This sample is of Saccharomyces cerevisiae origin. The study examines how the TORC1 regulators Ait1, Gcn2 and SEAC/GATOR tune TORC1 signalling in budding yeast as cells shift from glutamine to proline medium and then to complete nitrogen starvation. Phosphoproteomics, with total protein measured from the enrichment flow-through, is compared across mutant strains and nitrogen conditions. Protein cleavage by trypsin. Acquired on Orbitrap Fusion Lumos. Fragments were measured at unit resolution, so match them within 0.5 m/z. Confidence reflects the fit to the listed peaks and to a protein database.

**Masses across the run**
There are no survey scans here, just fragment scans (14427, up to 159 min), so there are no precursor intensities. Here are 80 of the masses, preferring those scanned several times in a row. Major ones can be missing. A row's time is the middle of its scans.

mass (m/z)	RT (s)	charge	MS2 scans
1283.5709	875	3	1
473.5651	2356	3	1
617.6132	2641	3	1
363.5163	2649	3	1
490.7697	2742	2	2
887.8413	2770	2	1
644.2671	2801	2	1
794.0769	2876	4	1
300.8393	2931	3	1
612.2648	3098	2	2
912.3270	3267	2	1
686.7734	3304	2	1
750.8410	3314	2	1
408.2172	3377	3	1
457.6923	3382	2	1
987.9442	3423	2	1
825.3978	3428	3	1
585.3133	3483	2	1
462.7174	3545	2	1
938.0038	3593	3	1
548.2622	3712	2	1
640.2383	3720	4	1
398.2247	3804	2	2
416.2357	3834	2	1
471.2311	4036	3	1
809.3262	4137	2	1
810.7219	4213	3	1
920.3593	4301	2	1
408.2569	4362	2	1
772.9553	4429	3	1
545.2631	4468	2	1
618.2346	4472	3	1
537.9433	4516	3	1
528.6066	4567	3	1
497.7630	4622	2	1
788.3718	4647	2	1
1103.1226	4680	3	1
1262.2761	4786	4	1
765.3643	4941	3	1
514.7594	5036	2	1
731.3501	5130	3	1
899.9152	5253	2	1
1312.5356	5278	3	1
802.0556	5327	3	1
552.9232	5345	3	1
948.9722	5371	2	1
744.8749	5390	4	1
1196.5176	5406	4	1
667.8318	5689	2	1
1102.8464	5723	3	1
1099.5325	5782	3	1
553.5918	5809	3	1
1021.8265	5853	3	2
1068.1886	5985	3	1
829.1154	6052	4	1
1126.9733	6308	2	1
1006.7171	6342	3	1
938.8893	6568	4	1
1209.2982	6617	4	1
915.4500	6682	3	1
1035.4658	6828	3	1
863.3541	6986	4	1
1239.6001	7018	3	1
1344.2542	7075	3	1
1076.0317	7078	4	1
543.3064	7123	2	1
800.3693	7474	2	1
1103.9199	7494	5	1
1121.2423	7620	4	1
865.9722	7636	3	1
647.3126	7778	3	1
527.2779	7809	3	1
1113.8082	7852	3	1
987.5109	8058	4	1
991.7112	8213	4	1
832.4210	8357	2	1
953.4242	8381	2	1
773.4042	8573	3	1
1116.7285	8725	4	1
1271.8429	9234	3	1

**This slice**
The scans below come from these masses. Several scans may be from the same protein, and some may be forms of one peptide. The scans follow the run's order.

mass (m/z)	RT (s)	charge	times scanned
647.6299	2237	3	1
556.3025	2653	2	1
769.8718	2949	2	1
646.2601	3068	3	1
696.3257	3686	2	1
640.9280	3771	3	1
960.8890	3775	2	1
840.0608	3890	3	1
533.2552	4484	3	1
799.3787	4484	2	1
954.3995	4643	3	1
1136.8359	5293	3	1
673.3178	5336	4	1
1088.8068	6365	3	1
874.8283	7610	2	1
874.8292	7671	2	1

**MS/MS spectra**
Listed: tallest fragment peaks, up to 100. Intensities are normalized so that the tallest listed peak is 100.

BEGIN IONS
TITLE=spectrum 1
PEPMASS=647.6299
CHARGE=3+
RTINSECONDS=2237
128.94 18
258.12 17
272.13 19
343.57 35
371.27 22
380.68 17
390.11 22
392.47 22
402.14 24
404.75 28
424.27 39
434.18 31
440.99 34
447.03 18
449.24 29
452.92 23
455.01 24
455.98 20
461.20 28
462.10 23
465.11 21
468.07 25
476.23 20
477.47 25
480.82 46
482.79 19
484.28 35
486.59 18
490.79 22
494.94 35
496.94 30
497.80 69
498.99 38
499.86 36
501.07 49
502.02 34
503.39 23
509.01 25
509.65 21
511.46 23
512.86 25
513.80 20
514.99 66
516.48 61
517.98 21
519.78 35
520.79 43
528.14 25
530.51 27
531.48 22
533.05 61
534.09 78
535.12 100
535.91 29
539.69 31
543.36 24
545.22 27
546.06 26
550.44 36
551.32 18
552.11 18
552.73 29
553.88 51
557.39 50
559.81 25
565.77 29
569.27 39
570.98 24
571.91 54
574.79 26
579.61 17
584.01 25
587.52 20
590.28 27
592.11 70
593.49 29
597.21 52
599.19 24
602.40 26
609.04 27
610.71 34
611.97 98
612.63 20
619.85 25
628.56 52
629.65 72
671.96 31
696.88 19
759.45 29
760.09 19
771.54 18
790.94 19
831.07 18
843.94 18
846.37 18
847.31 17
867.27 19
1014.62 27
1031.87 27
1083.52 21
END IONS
Likeliest peptide: RSGS[+79.9663]NISQGQSSTGHTTR (35%); RSGSNIS[+79.9663]QGQSSTGHTTR (35%); RS[+79.9663]GSNISQGQSSTGHTTR (25%)
Identified fragments for the first candidate: 258.12 y2-18 or y4(2+) | 468.07 b4 | 484.28 b9(2+) or b5-98 | 516.48 y10(2+) | 592.11 b11(2+) | 597.21 b6-98 | 759.45 y7 | 846.37 y8

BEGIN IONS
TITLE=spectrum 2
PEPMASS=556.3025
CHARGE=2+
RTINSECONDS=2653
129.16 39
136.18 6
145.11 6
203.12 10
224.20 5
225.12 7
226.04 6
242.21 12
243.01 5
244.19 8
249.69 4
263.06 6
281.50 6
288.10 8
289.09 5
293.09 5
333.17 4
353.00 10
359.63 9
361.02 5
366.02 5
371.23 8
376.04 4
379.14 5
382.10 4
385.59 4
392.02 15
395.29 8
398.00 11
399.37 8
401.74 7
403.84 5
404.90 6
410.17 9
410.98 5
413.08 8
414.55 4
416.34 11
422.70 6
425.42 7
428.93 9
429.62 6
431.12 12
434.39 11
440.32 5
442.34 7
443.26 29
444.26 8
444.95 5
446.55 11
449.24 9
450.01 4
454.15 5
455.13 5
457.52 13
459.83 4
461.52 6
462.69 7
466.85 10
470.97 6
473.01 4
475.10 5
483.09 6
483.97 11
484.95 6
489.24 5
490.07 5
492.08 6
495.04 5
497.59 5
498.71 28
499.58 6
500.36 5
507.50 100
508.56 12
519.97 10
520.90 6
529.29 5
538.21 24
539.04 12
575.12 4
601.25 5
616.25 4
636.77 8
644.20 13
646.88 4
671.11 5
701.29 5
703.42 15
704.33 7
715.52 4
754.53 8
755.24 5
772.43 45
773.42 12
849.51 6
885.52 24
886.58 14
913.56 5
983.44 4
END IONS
Likeliest peptide: KLS[+79.9663]SAELRK (90%)
Identified fragments: 129.16 y1-18 | 224.20 b2-18 | 225.12 b2-17 | 242.21 b2 | 392.02 b3-17 | 416.34 y3 | 434.39 b8-98(2+) | 443.26 y8-98(2+) | 507.50 parent-98(2+) | 703.42 y6 | 704.33 y6 13C | 772.43 y7-98 | 773.42 y7-98 13C | 885.52 y8-98 | 886.58 y8-98 13C | 983.44 y8

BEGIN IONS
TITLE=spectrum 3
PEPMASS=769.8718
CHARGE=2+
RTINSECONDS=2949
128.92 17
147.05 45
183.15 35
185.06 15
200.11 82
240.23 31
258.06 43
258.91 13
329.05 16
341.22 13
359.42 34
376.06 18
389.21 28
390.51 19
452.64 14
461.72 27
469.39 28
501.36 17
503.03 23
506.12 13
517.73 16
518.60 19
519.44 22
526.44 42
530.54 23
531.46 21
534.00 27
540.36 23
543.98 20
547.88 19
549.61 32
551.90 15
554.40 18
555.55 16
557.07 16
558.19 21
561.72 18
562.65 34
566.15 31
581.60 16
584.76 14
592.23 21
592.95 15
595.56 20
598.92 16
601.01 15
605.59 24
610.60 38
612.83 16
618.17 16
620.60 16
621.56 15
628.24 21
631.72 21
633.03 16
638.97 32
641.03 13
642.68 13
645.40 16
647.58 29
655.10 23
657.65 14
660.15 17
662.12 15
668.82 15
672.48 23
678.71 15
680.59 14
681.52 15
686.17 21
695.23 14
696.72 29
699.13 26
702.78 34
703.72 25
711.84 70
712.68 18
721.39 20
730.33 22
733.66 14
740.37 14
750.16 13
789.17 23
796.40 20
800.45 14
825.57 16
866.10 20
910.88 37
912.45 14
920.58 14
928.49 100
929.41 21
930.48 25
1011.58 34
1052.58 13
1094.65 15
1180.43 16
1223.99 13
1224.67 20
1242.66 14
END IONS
Likeliest peptide: AQETT[+79.9663]PARTNIEK (80%)
Identified fragments: 147.05 y1 | 183.15 b2-17 | 200.11 b2 | 329.05 b3 | 389.21 y3 | 928.49 y8 | 929.41 y8 13C | 1011.58 y9-98 | 1052.58 b10-98

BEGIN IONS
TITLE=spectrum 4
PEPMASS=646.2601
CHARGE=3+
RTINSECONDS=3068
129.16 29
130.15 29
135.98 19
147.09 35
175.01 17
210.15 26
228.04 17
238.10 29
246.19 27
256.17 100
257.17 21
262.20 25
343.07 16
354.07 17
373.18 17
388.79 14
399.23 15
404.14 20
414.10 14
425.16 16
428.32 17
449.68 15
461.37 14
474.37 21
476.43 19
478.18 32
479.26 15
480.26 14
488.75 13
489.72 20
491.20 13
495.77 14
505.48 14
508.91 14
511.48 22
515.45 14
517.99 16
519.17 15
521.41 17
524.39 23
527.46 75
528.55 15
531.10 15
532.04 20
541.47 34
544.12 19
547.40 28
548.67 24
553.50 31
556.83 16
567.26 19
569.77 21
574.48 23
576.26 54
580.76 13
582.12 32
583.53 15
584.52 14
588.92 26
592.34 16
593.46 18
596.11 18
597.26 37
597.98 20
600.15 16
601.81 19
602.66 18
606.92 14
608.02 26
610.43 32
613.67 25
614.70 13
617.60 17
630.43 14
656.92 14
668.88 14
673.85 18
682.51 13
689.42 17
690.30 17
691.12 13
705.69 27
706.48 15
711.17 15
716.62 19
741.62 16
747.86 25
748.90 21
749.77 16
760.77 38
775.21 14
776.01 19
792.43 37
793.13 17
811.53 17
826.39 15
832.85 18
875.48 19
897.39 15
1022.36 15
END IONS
Likeliest peptide: S[+79.9663]GESSNSDAM[+15.9949]GKDDDVVK (85%); SGES[+79.9663]SNSDAM[+15.9949]GKDDDVVK (10%)
Identified fragments for the first candidate: 147.09 y1 | 246.19 y2 | 256.17 b3-98 | 343.07 b4-98 | 354.07 b3 | 544.12 b6-98 | 547.40 y10(2+) | 690.30 y6 | 711.17 b7-18 | 747.86 b15-98(2+) | 792.43 y15(2+) | 875.48 y8 | 1022.36 y9

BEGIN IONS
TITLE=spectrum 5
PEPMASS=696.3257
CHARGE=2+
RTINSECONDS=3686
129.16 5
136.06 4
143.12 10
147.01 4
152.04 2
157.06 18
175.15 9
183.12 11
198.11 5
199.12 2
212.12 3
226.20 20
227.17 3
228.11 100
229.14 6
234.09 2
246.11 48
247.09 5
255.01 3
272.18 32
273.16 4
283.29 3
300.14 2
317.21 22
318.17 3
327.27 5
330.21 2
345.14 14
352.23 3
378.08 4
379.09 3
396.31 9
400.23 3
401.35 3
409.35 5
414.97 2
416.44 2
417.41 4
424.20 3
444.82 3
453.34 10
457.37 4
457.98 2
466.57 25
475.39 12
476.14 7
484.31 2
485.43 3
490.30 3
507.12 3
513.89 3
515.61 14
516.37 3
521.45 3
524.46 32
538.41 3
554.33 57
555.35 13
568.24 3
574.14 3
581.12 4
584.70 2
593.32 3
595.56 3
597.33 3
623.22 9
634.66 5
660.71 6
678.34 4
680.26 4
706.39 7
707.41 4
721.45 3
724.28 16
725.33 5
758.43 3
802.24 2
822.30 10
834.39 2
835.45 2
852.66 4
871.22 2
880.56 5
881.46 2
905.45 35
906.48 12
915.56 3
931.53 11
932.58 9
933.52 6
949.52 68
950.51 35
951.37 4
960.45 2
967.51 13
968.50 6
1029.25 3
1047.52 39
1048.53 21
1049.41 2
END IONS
Likeliest peptide: SSAVPQTS[+79.9663]PGQPR (98%)
Identified fragments: 147.01 a2 | 157.06 b2-18 | 175.15 y1 or b2 | 228.11 b3-18 | 246.11 b3 | 272.18 y2 | 317.21 a4 | 327.27 b4-18 | 345.14 b4 | 400.23 y3 | 424.20 b5-18 | 457.37 y4 | 475.39 y9-98(2+) | 524.46 y9(2+) | 554.33 y5 | 555.35 y5 13C | 623.22 y6-98 | 724.28 y7-98 | 725.33 y7-98 13C | 822.30 y7 | 949.52 y9-98 | 1047.52 y9

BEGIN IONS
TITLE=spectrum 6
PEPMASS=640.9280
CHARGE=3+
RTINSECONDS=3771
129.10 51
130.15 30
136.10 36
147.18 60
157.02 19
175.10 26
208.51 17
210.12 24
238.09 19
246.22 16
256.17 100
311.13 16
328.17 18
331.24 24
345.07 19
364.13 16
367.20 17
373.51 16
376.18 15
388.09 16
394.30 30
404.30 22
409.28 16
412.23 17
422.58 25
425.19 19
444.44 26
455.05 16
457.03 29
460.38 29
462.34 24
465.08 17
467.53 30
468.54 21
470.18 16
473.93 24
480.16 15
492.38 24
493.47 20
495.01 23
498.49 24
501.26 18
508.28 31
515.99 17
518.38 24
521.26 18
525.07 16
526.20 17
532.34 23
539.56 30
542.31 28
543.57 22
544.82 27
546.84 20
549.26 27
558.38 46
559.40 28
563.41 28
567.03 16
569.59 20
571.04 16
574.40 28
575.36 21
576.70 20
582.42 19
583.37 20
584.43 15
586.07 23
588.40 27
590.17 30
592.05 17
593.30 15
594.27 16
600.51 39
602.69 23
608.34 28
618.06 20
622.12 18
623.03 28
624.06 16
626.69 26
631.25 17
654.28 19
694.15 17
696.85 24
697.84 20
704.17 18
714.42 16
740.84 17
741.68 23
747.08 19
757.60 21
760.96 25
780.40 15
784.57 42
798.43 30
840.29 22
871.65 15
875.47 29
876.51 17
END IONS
Compared with scan 4, the neutral mass is about 16.00 Da lighter. The peaks in common include scan 4's y1, y2 and y8. Moved by the same mass, divided by the ion's charge: that scan's y10(2+) to 539.56, y15(2+) to 784.57.
Likeliest peptide: S[+79.9663]GESSNSDAMGKDDDVVK (65%); SGES[+79.9663]SNSDAMGKDDDVVK (20%); SGESS[+79.9663]NSDAMGKDDDVVK (5%)
Identified fragments for the first candidate: 129.10 y1-18 | 147.18 y1 | 246.22 y2 | 256.17 b3-98 | 460.38 y4 | 539.56 y10(2+) | 740.84 y14(2+) | 784.57 y15(2+) | 875.47 y8 | 876.51 y8 13C

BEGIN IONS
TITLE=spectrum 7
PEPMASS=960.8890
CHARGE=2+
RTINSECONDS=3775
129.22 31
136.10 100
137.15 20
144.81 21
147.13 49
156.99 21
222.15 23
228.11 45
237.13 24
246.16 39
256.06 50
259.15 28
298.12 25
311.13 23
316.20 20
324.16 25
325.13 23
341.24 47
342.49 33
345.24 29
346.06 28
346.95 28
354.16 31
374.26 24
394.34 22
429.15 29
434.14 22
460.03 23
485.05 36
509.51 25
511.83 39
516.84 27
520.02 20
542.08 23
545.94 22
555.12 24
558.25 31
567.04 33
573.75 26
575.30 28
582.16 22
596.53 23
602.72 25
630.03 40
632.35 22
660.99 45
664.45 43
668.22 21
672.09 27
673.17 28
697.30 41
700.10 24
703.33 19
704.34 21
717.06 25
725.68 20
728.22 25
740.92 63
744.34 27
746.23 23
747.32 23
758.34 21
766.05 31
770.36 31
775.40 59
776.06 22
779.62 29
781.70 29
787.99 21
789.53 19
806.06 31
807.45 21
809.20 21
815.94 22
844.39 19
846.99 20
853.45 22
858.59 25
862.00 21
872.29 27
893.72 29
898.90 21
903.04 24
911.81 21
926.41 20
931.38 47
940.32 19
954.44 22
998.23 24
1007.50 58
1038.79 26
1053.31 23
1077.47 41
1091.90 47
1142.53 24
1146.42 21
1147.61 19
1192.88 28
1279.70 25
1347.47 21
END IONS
Against scan 4, this peptide measures about 16.00 Da lighter. Recurring here: that scan's b3, y1 and y2.
Likeliest peptide: S[+79.9663]GESSNSDAMGKDDDVVK (50%); SGES[+79.9663]SNSDAMGKDDDVVK (35%); SGESS[+79.9663]NSDAMGKDDDVVK (10%)
Identified fragments for the first candidate: 129.22 y1-18 | 147.13 y1 | 228.11 y2-18 | 246.16 y2 | 256.06 b3-98 | 345.24 y3 | 354.16 b3 | 575.30 y5 | 697.30 y13(2+) | 740.92 y14(2+) | 746.23 b8-98 | 844.39 b8 | 1077.47 y10 | 1279.70 y12

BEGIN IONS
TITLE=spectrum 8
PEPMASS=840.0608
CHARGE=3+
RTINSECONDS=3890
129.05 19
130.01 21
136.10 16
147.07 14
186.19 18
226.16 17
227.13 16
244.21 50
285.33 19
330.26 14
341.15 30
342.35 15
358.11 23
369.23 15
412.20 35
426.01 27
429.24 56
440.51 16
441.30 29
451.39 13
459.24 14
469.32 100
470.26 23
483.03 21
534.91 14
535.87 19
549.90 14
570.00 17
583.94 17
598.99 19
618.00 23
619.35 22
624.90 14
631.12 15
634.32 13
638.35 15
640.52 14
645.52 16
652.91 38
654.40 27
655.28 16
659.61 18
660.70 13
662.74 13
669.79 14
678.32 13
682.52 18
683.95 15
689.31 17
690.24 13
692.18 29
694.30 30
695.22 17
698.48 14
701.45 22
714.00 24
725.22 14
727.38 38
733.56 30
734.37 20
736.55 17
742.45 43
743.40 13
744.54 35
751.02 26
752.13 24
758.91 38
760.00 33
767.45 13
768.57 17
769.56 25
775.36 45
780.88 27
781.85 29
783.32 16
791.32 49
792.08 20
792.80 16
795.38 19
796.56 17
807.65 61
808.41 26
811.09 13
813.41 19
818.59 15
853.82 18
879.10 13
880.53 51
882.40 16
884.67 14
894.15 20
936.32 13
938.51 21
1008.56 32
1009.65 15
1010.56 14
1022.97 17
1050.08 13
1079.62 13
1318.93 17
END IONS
Likeliest peptide: NENAVSTDTST[+79.9663]PAAAGAPEGKPPQK (75%); NENAVSTDTS[+79.9663]TPAAAGAPEGKPPQK (10%); NENAVS[+79.9663]TDTSTPAAAGAPEGKPPQK (5%)
Identified fragments for the first candidate: 147.07 y1 | 226.16 b2-18 | 244.21 b2 | 330.26 a3 | 341.15 b3-17 | 358.11 b3 | 412.20 b4-17 | 429.24 b4 | 469.32 y4 | 470.26 y4 13C | 654.40 y6 | 701.45 y15-98(2+) | 775.36 b16-18(2+) | 783.32 y7 | 807.65 parent-98(3+) | 813.41 b8-18 | 880.53 y8 | 1008.56 y10 | 1009.65 y10 13C | 1079.62 y11

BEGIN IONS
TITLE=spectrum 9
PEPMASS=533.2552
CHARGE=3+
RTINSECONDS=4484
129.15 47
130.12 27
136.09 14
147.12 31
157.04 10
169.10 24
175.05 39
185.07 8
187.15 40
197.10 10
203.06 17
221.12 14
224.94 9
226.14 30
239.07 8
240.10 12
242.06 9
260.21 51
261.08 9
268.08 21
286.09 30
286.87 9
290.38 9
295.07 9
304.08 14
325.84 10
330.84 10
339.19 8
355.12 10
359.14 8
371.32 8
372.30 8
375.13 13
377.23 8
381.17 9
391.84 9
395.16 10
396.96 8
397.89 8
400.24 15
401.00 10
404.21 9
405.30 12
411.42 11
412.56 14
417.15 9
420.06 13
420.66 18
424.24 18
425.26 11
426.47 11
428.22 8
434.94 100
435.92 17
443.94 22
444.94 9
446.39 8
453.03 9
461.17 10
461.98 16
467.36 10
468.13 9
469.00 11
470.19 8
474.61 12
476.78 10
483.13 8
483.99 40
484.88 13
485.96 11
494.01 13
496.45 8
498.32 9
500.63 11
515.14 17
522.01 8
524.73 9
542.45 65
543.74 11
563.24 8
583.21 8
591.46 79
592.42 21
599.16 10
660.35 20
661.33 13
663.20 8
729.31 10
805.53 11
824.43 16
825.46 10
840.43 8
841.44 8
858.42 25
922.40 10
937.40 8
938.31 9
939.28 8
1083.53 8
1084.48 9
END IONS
Likeliest peptide: DSTIPKES[+79.9663]PSTDLK (98%)
Identified fragments: 129.15 y1-18 | 147.12 y1 | 175.05 a2 | 185.07 b2-18 | 203.06 b2 | 260.21 y2 | 286.09 b3-18 | 304.08 b3 | 375.13 y3 | 377.23 b7-18(2+) | 417.15 b4 | 542.45 y10-98(2+) or y9(2+) | 591.46 y10(2+) | 660.35 y6 | 840.43 b8-98 | 938.31 b8 | 1083.53 y10-98 | 1084.48 y9

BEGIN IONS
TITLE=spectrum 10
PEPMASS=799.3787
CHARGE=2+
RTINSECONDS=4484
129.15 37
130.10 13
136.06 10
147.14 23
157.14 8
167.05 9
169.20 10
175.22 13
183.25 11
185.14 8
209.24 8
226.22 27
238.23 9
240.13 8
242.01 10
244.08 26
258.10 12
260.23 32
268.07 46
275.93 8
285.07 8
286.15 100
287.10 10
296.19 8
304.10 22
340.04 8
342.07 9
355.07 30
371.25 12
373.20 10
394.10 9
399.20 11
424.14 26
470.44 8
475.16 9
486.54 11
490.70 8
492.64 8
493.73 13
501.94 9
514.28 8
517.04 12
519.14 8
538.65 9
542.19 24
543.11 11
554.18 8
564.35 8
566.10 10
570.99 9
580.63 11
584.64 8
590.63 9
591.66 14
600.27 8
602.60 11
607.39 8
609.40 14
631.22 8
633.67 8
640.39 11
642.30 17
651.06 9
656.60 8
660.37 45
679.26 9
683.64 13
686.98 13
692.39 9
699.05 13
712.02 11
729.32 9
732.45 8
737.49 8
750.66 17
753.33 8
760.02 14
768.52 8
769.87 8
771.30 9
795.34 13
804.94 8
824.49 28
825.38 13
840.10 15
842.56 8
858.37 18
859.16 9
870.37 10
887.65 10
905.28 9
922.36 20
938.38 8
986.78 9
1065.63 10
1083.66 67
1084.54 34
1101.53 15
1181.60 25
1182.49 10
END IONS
The same neutral mass as scan 9, at another charge and at about the same time. Shared peaks include scan 9's b3, b8, y1, y2, y6 and y9.
Likeliest peptide: DSTIPKES[+79.9663]PSTDLK (98%)
Identified fragments: 129.15 y1-18 | 147.14 y1 | 185.14 b2-18 | 260.23 y2 | 286.15 b3-18 | 304.10 b3 | 399.20 b4-18 | 514.28 b5 | 642.30 b6 | 660.37 y6 | 729.32 y7-98 | 753.33 b7-18 | 858.37 y8-98 | 938.38 b8 | 1083.66 y10-98 | 1084.54 y9 | 1181.60 y10 | 1182.49 y10 13C

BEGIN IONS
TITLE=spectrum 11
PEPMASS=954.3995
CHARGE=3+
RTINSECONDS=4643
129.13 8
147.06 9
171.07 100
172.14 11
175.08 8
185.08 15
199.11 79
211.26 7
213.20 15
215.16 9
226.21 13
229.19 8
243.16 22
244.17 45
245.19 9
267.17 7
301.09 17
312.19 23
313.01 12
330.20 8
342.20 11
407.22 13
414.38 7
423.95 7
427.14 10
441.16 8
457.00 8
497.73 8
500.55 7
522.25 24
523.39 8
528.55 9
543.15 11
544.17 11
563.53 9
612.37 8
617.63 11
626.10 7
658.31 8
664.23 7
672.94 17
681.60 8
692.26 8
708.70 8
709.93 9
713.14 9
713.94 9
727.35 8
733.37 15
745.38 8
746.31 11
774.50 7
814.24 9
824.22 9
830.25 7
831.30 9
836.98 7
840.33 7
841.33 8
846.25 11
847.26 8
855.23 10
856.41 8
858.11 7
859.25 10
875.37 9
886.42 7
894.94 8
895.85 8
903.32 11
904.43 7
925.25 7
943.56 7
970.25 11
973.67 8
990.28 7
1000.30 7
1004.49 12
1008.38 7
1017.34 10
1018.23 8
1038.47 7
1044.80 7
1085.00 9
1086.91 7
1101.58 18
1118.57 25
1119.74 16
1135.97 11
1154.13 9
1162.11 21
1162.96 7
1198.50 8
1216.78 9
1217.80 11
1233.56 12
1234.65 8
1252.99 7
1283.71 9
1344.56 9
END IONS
Likeliest peptide: VVIESNNSDDES[+79.9663]MQDTNGTSNHYPK (70%); VVIESNNS[+79.9663]DDESMQDTNGTSNHYPK (25%)
Identified fragments for the first candidate: 129.13 y1-18 | 147.06 y1 | 171.07 a2 | 199.11 b2 | 244.17 y2 | 312.19 b3 | 407.22 y3 | 423.95 y7(2+) | 441.16 b4 | 544.17 y4 | 658.31 y5 | 727.35 y6-18 | 745.38 y6 | 830.25 y14(2+) | 894.94 y15(2+) | 903.32 y8 or y16-98(2+) | 1004.49 y18-98(2+) | 1008.38 b18(2+) | 1017.34 y9 | 1018.23 y9 13C | 1101.58 y19-18(2+) or y10-17 | 1118.57 y10 or y20-98(2+) | 1162.11 y21-98(2+) | 1233.56 y11 | 1234.65 y11 13C | 1344.56 y12-17

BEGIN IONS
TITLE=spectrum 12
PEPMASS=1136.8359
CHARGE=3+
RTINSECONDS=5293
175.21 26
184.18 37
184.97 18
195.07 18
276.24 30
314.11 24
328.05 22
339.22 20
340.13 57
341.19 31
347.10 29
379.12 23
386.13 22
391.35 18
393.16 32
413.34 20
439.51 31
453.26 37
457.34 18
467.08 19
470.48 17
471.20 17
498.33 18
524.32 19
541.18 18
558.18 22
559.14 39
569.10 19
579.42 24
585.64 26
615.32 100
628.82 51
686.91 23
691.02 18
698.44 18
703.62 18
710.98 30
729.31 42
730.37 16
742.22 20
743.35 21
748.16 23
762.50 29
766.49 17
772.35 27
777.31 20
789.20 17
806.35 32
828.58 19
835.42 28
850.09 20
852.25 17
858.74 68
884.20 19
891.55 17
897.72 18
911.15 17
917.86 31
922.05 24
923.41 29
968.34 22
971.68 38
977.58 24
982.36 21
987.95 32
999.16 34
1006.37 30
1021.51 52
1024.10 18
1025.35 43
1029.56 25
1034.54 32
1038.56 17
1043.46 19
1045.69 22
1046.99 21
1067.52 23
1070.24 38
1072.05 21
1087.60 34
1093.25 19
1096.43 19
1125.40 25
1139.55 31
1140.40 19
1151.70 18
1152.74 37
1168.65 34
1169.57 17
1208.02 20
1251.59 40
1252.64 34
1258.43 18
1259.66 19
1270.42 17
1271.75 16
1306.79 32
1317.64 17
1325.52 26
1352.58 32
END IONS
Likeliest peptide: KGGNSDSNYTN[+0.9840]GGVPNQNNSSM[+15.9949]FYENPEITR (60%); KGGNSDSNYTNGGVPNQN[+0.9840]NSSM[+15.9949]FYENPEITR (10%); KGGNSDSNYTNGGVPN[+0.9840]QNNSSM[+15.9949]FYENPEITR (10%); KGGNSDSNYTNGGVPNQNN[+0.9840]SSM[+15.9949]FYENPEITR (5%)
Identified fragments for the first candidate: 175.21 y1 | 276.24 y2 | 339.22 b4-18 | 541.18 b6-18 | 559.14 b6 | 615.32 y5 | 729.31 y6 | 730.37 y6 13C | 742.22 b8-18 | 743.35 b8-17 | 923.41 b9 or y15(2+) | 1021.51 y8 | 1038.56 b21-18(2+) | 1139.55 b11 | 1140.40 b11 13C | 1168.65 y9 | 1169.57 y9 13C | 1352.58 b14

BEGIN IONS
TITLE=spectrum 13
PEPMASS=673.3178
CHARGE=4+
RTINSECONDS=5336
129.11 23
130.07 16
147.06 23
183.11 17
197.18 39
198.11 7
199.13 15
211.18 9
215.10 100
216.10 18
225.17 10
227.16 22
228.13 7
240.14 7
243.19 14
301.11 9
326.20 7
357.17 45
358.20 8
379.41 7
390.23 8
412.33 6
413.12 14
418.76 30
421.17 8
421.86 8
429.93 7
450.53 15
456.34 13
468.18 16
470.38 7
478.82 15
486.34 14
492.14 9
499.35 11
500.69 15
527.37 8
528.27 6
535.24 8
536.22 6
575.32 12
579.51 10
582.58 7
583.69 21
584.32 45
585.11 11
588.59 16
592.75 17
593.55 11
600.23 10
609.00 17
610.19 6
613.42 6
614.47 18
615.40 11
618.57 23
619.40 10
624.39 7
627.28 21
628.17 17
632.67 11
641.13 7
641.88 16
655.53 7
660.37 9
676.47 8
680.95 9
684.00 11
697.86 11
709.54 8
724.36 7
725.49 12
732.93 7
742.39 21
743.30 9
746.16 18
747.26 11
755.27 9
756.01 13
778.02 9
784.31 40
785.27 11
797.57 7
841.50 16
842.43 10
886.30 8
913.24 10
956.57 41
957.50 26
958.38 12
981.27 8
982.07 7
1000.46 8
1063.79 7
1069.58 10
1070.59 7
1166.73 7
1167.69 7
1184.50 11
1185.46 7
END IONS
Likeliest peptide: ELPEYHTEENDS[+79.9663]PIDVQKEPIK (60%); ELPEYHT[+79.9663]EENDSPIDVQKEPIK (30%); ELPEY[+79.9663]HTEENDSPIDVQKEPIK (10%)
Identified fragments for the first candidate: 129.11 y1-18 | 147.06 y1 | 215.10 a2 | 357.17 y3 | 358.20 y3 13C | 421.17 y7(2+) | 478.82 y8(2+) | 486.34 y4 | 535.24 y9(2+) | 584.32 y10(2+) | 614.47 y5 | 724.36 y6-18 | 732.93 y13-98(2+) | 742.39 y6 | 743.30 y6 13C | 784.31 y19(3+) or y20-98(3+) | 797.57 y14-98(2+) | 841.50 y7 | 842.43 y7 13C | 956.57 y8 | 957.50 y8 13C | 1069.58 y9 | 1070.59 y9 13C | 1166.73 y10

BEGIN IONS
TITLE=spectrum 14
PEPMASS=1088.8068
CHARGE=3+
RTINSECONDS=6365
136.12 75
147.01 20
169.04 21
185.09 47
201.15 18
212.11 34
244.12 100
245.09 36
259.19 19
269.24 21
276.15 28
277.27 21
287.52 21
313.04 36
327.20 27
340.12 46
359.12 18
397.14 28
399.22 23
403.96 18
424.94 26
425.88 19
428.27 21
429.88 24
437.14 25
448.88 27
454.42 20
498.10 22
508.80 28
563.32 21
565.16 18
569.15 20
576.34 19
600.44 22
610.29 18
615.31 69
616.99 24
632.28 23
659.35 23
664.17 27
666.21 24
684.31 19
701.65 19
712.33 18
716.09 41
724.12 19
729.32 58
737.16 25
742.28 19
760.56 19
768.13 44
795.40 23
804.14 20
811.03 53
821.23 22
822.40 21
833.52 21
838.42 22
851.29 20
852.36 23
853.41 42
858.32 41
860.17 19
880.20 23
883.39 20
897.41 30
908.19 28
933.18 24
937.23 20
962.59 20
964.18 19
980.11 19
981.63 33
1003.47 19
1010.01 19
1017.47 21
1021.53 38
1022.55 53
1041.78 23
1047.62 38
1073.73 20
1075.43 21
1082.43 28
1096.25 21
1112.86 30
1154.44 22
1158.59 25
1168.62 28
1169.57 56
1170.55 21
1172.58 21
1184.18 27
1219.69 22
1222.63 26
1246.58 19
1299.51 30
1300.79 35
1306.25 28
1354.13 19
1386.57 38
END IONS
Likeliest peptide: GGNSDSNYTN[+0.9840]GGVPNQNNSSMFYENPEITR (60%); GGNSDSNYTNGGVPN[+0.9840]QNNSSMFYENPEITR (5%); GGNSDSNYTNGGVPNQN[+0.9840]NSSMFYENPEITR (5%)
Identified fragments for the first candidate: 136.12 Y immonium | 276.15 y2 | 429.88 y7(2+) | 615.31 y5 | 632.28 b7 | 712.33 y6-17 | 729.32 y6 | 851.29 y14(2+) | 858.32 y7 | 1003.47 y8-18 | 1021.53 y8 | 1168.62 y9 | 1299.51 y10 | 1386.57 y11

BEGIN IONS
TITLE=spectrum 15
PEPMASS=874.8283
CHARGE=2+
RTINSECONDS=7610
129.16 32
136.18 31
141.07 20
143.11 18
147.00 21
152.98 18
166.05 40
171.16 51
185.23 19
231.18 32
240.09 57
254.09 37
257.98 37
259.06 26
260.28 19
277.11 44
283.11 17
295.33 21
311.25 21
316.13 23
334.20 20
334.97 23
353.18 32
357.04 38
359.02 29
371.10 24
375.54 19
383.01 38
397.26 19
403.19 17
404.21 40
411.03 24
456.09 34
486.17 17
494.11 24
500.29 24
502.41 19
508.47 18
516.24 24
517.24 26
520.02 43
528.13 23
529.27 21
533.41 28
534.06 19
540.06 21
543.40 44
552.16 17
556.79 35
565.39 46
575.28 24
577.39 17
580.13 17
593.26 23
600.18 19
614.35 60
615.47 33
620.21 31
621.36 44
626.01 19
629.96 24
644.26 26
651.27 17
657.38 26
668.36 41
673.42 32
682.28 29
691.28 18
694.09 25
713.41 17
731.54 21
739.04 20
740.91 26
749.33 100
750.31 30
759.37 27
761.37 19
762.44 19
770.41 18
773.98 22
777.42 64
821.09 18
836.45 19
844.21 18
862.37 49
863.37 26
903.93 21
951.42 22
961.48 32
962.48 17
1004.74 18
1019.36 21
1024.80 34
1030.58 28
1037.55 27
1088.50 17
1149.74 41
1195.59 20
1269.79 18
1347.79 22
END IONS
Likeliest peptide: KELGDAYVS[+79.9663]S[+79.9663]DEEF (90%); KELGDAY[+79.9663]VS[+79.9663]SDEEF (5%)
Identified fragments for the first candidate: 136.18 Y immonium | 166.05 y1 | 240.09 b2-18 | 257.98 b2 | 295.33 y2 | 353.18 b3-18 | 371.10 b3 | 543.40 b5 | 556.79 b10-98(2+) | 614.35 b6 | 759.37 b7-18 | 777.42 b7

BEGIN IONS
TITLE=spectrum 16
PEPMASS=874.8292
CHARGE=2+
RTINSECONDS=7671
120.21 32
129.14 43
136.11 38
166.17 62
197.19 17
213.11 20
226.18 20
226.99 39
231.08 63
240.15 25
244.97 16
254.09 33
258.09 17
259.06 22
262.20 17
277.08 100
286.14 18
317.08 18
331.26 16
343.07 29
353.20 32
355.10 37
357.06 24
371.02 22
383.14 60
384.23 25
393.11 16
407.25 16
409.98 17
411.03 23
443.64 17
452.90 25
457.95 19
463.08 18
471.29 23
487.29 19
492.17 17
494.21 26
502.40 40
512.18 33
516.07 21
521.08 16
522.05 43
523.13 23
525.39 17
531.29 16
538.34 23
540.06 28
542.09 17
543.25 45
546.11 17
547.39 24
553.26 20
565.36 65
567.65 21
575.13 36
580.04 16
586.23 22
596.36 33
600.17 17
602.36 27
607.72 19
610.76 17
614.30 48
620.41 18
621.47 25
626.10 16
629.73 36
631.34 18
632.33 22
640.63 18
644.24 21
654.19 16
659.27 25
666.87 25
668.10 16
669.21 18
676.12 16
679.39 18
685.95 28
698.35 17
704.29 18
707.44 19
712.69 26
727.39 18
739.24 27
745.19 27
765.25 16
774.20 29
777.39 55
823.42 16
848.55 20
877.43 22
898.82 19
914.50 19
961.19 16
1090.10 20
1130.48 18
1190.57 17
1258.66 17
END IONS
Same precursor as scan 15. Shared peaks include scan 15's b2, b5, b6, b7 and y1.
Likeliest peptide: KELGDAYVS[+79.9663]S[+79.9663]DEEF (65%); KELGDAY[+79.9663]VS[+79.9663]SDEEF (30%)
Identified fragments for the first candidate: 120.21 F immonium | 136.11 Y immonium | 166.17 y1 | 240.15 b2-18 | 258.09 b2 | 353.20 b3-18 | 525.39 b5-18 | 543.25 b5 | 586.23 a6 | 596.36 b6-18 | 614.30 b6 | 777.39 b7

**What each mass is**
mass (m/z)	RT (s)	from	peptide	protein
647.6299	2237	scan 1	RSGS[+79.9663]NISQGQSSTGHTTR (site uncertain)	PBP1
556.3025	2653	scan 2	KLS[+79.9663]SAELRK	YEF3 (or a close relative)
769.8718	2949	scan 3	AQETT[+79.9663]PARTNIEK (uncertain)	PBP1, if the peptide is right
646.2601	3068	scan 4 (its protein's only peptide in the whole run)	S[+79.9663]GESSNSDAM[+15.9949]GKDDDVVK (site uncertain)	YOR020W-A (rests on one peptide)
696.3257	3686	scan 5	SSAVPQTS[+79.9663]PGQPR	CDC14
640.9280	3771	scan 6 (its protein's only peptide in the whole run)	S[+79.9663]GESSNSDAMGKDDDVVK (site uncertain)	YOR020W-A (rests on one peptide)
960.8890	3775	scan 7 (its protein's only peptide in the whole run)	S[+79.9663]GESSNSDAMGKDDDVVK (site uncertain)	YOR020W-A (rests on one peptide)
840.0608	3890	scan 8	NENAVSTDTST[+79.9663]PAAAGAPEGKPPQK (site uncertain)	PBP1
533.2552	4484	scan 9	DSTIPKES[+79.9663]PSTDLK	EAF7
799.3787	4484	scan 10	DSTIPKES[+79.9663]PSTDLK	EAF7
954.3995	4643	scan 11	VVIESNNSDDES[+79.9663]MQDTNGTSNHYPK (site uncertain)	CDC14
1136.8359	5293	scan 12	KGGNSDSNYTN[+0.9840]GGVPNQNNSSM[+15.9949]FYENPEITR (site uncertain)	PBP1
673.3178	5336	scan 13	ELPEYHTEENDS[+79.9663]PIDVQKEPIK (site uncertain)	EAF7
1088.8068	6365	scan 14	GGNSDSNYTN[+0.9840]GGVPNQNNSSMFYENPEITR (uncertain)	PBP1, if the peptide is right
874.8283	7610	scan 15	KELGDAYVS[+79.9663]S[+79.9663]DEEF (site uncertain)	YEF3
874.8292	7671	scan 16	KELGDAYVS[+79.9663]S[+79.9663]DEEF (site uncertain)	YEF3

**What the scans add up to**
- Scans 1, 8 and 12: 3 peptides of PAB1-binding protein 1 (PBP1, P53297). These scans cover residues 16-46, 345-369 and 450-467 of its 722 residues. Scans 3 and 14 may belong here too.
- Scans 2, 15 and 16: 2 peptides of Elongation factor 3A (YEF3, P16521). These scans cover residues 1013-1021 and 1031-1044 of its 1044 residues. 1 of the peptides could also come from a close relative.
- Scans 5 and 11: 2 peptides of Tyrosine-protein phosphatase CDC14 (CDC14, Q00684). These scans cover residues 422-434 and 460-484 of its 551 residues.
- Scans 9, 10 and 13: 2 peptides of Chromatin modification-related protein EAF7 (EAF7, P53911). These scans cover residues 160-173 and 189-210 of its 425 residues.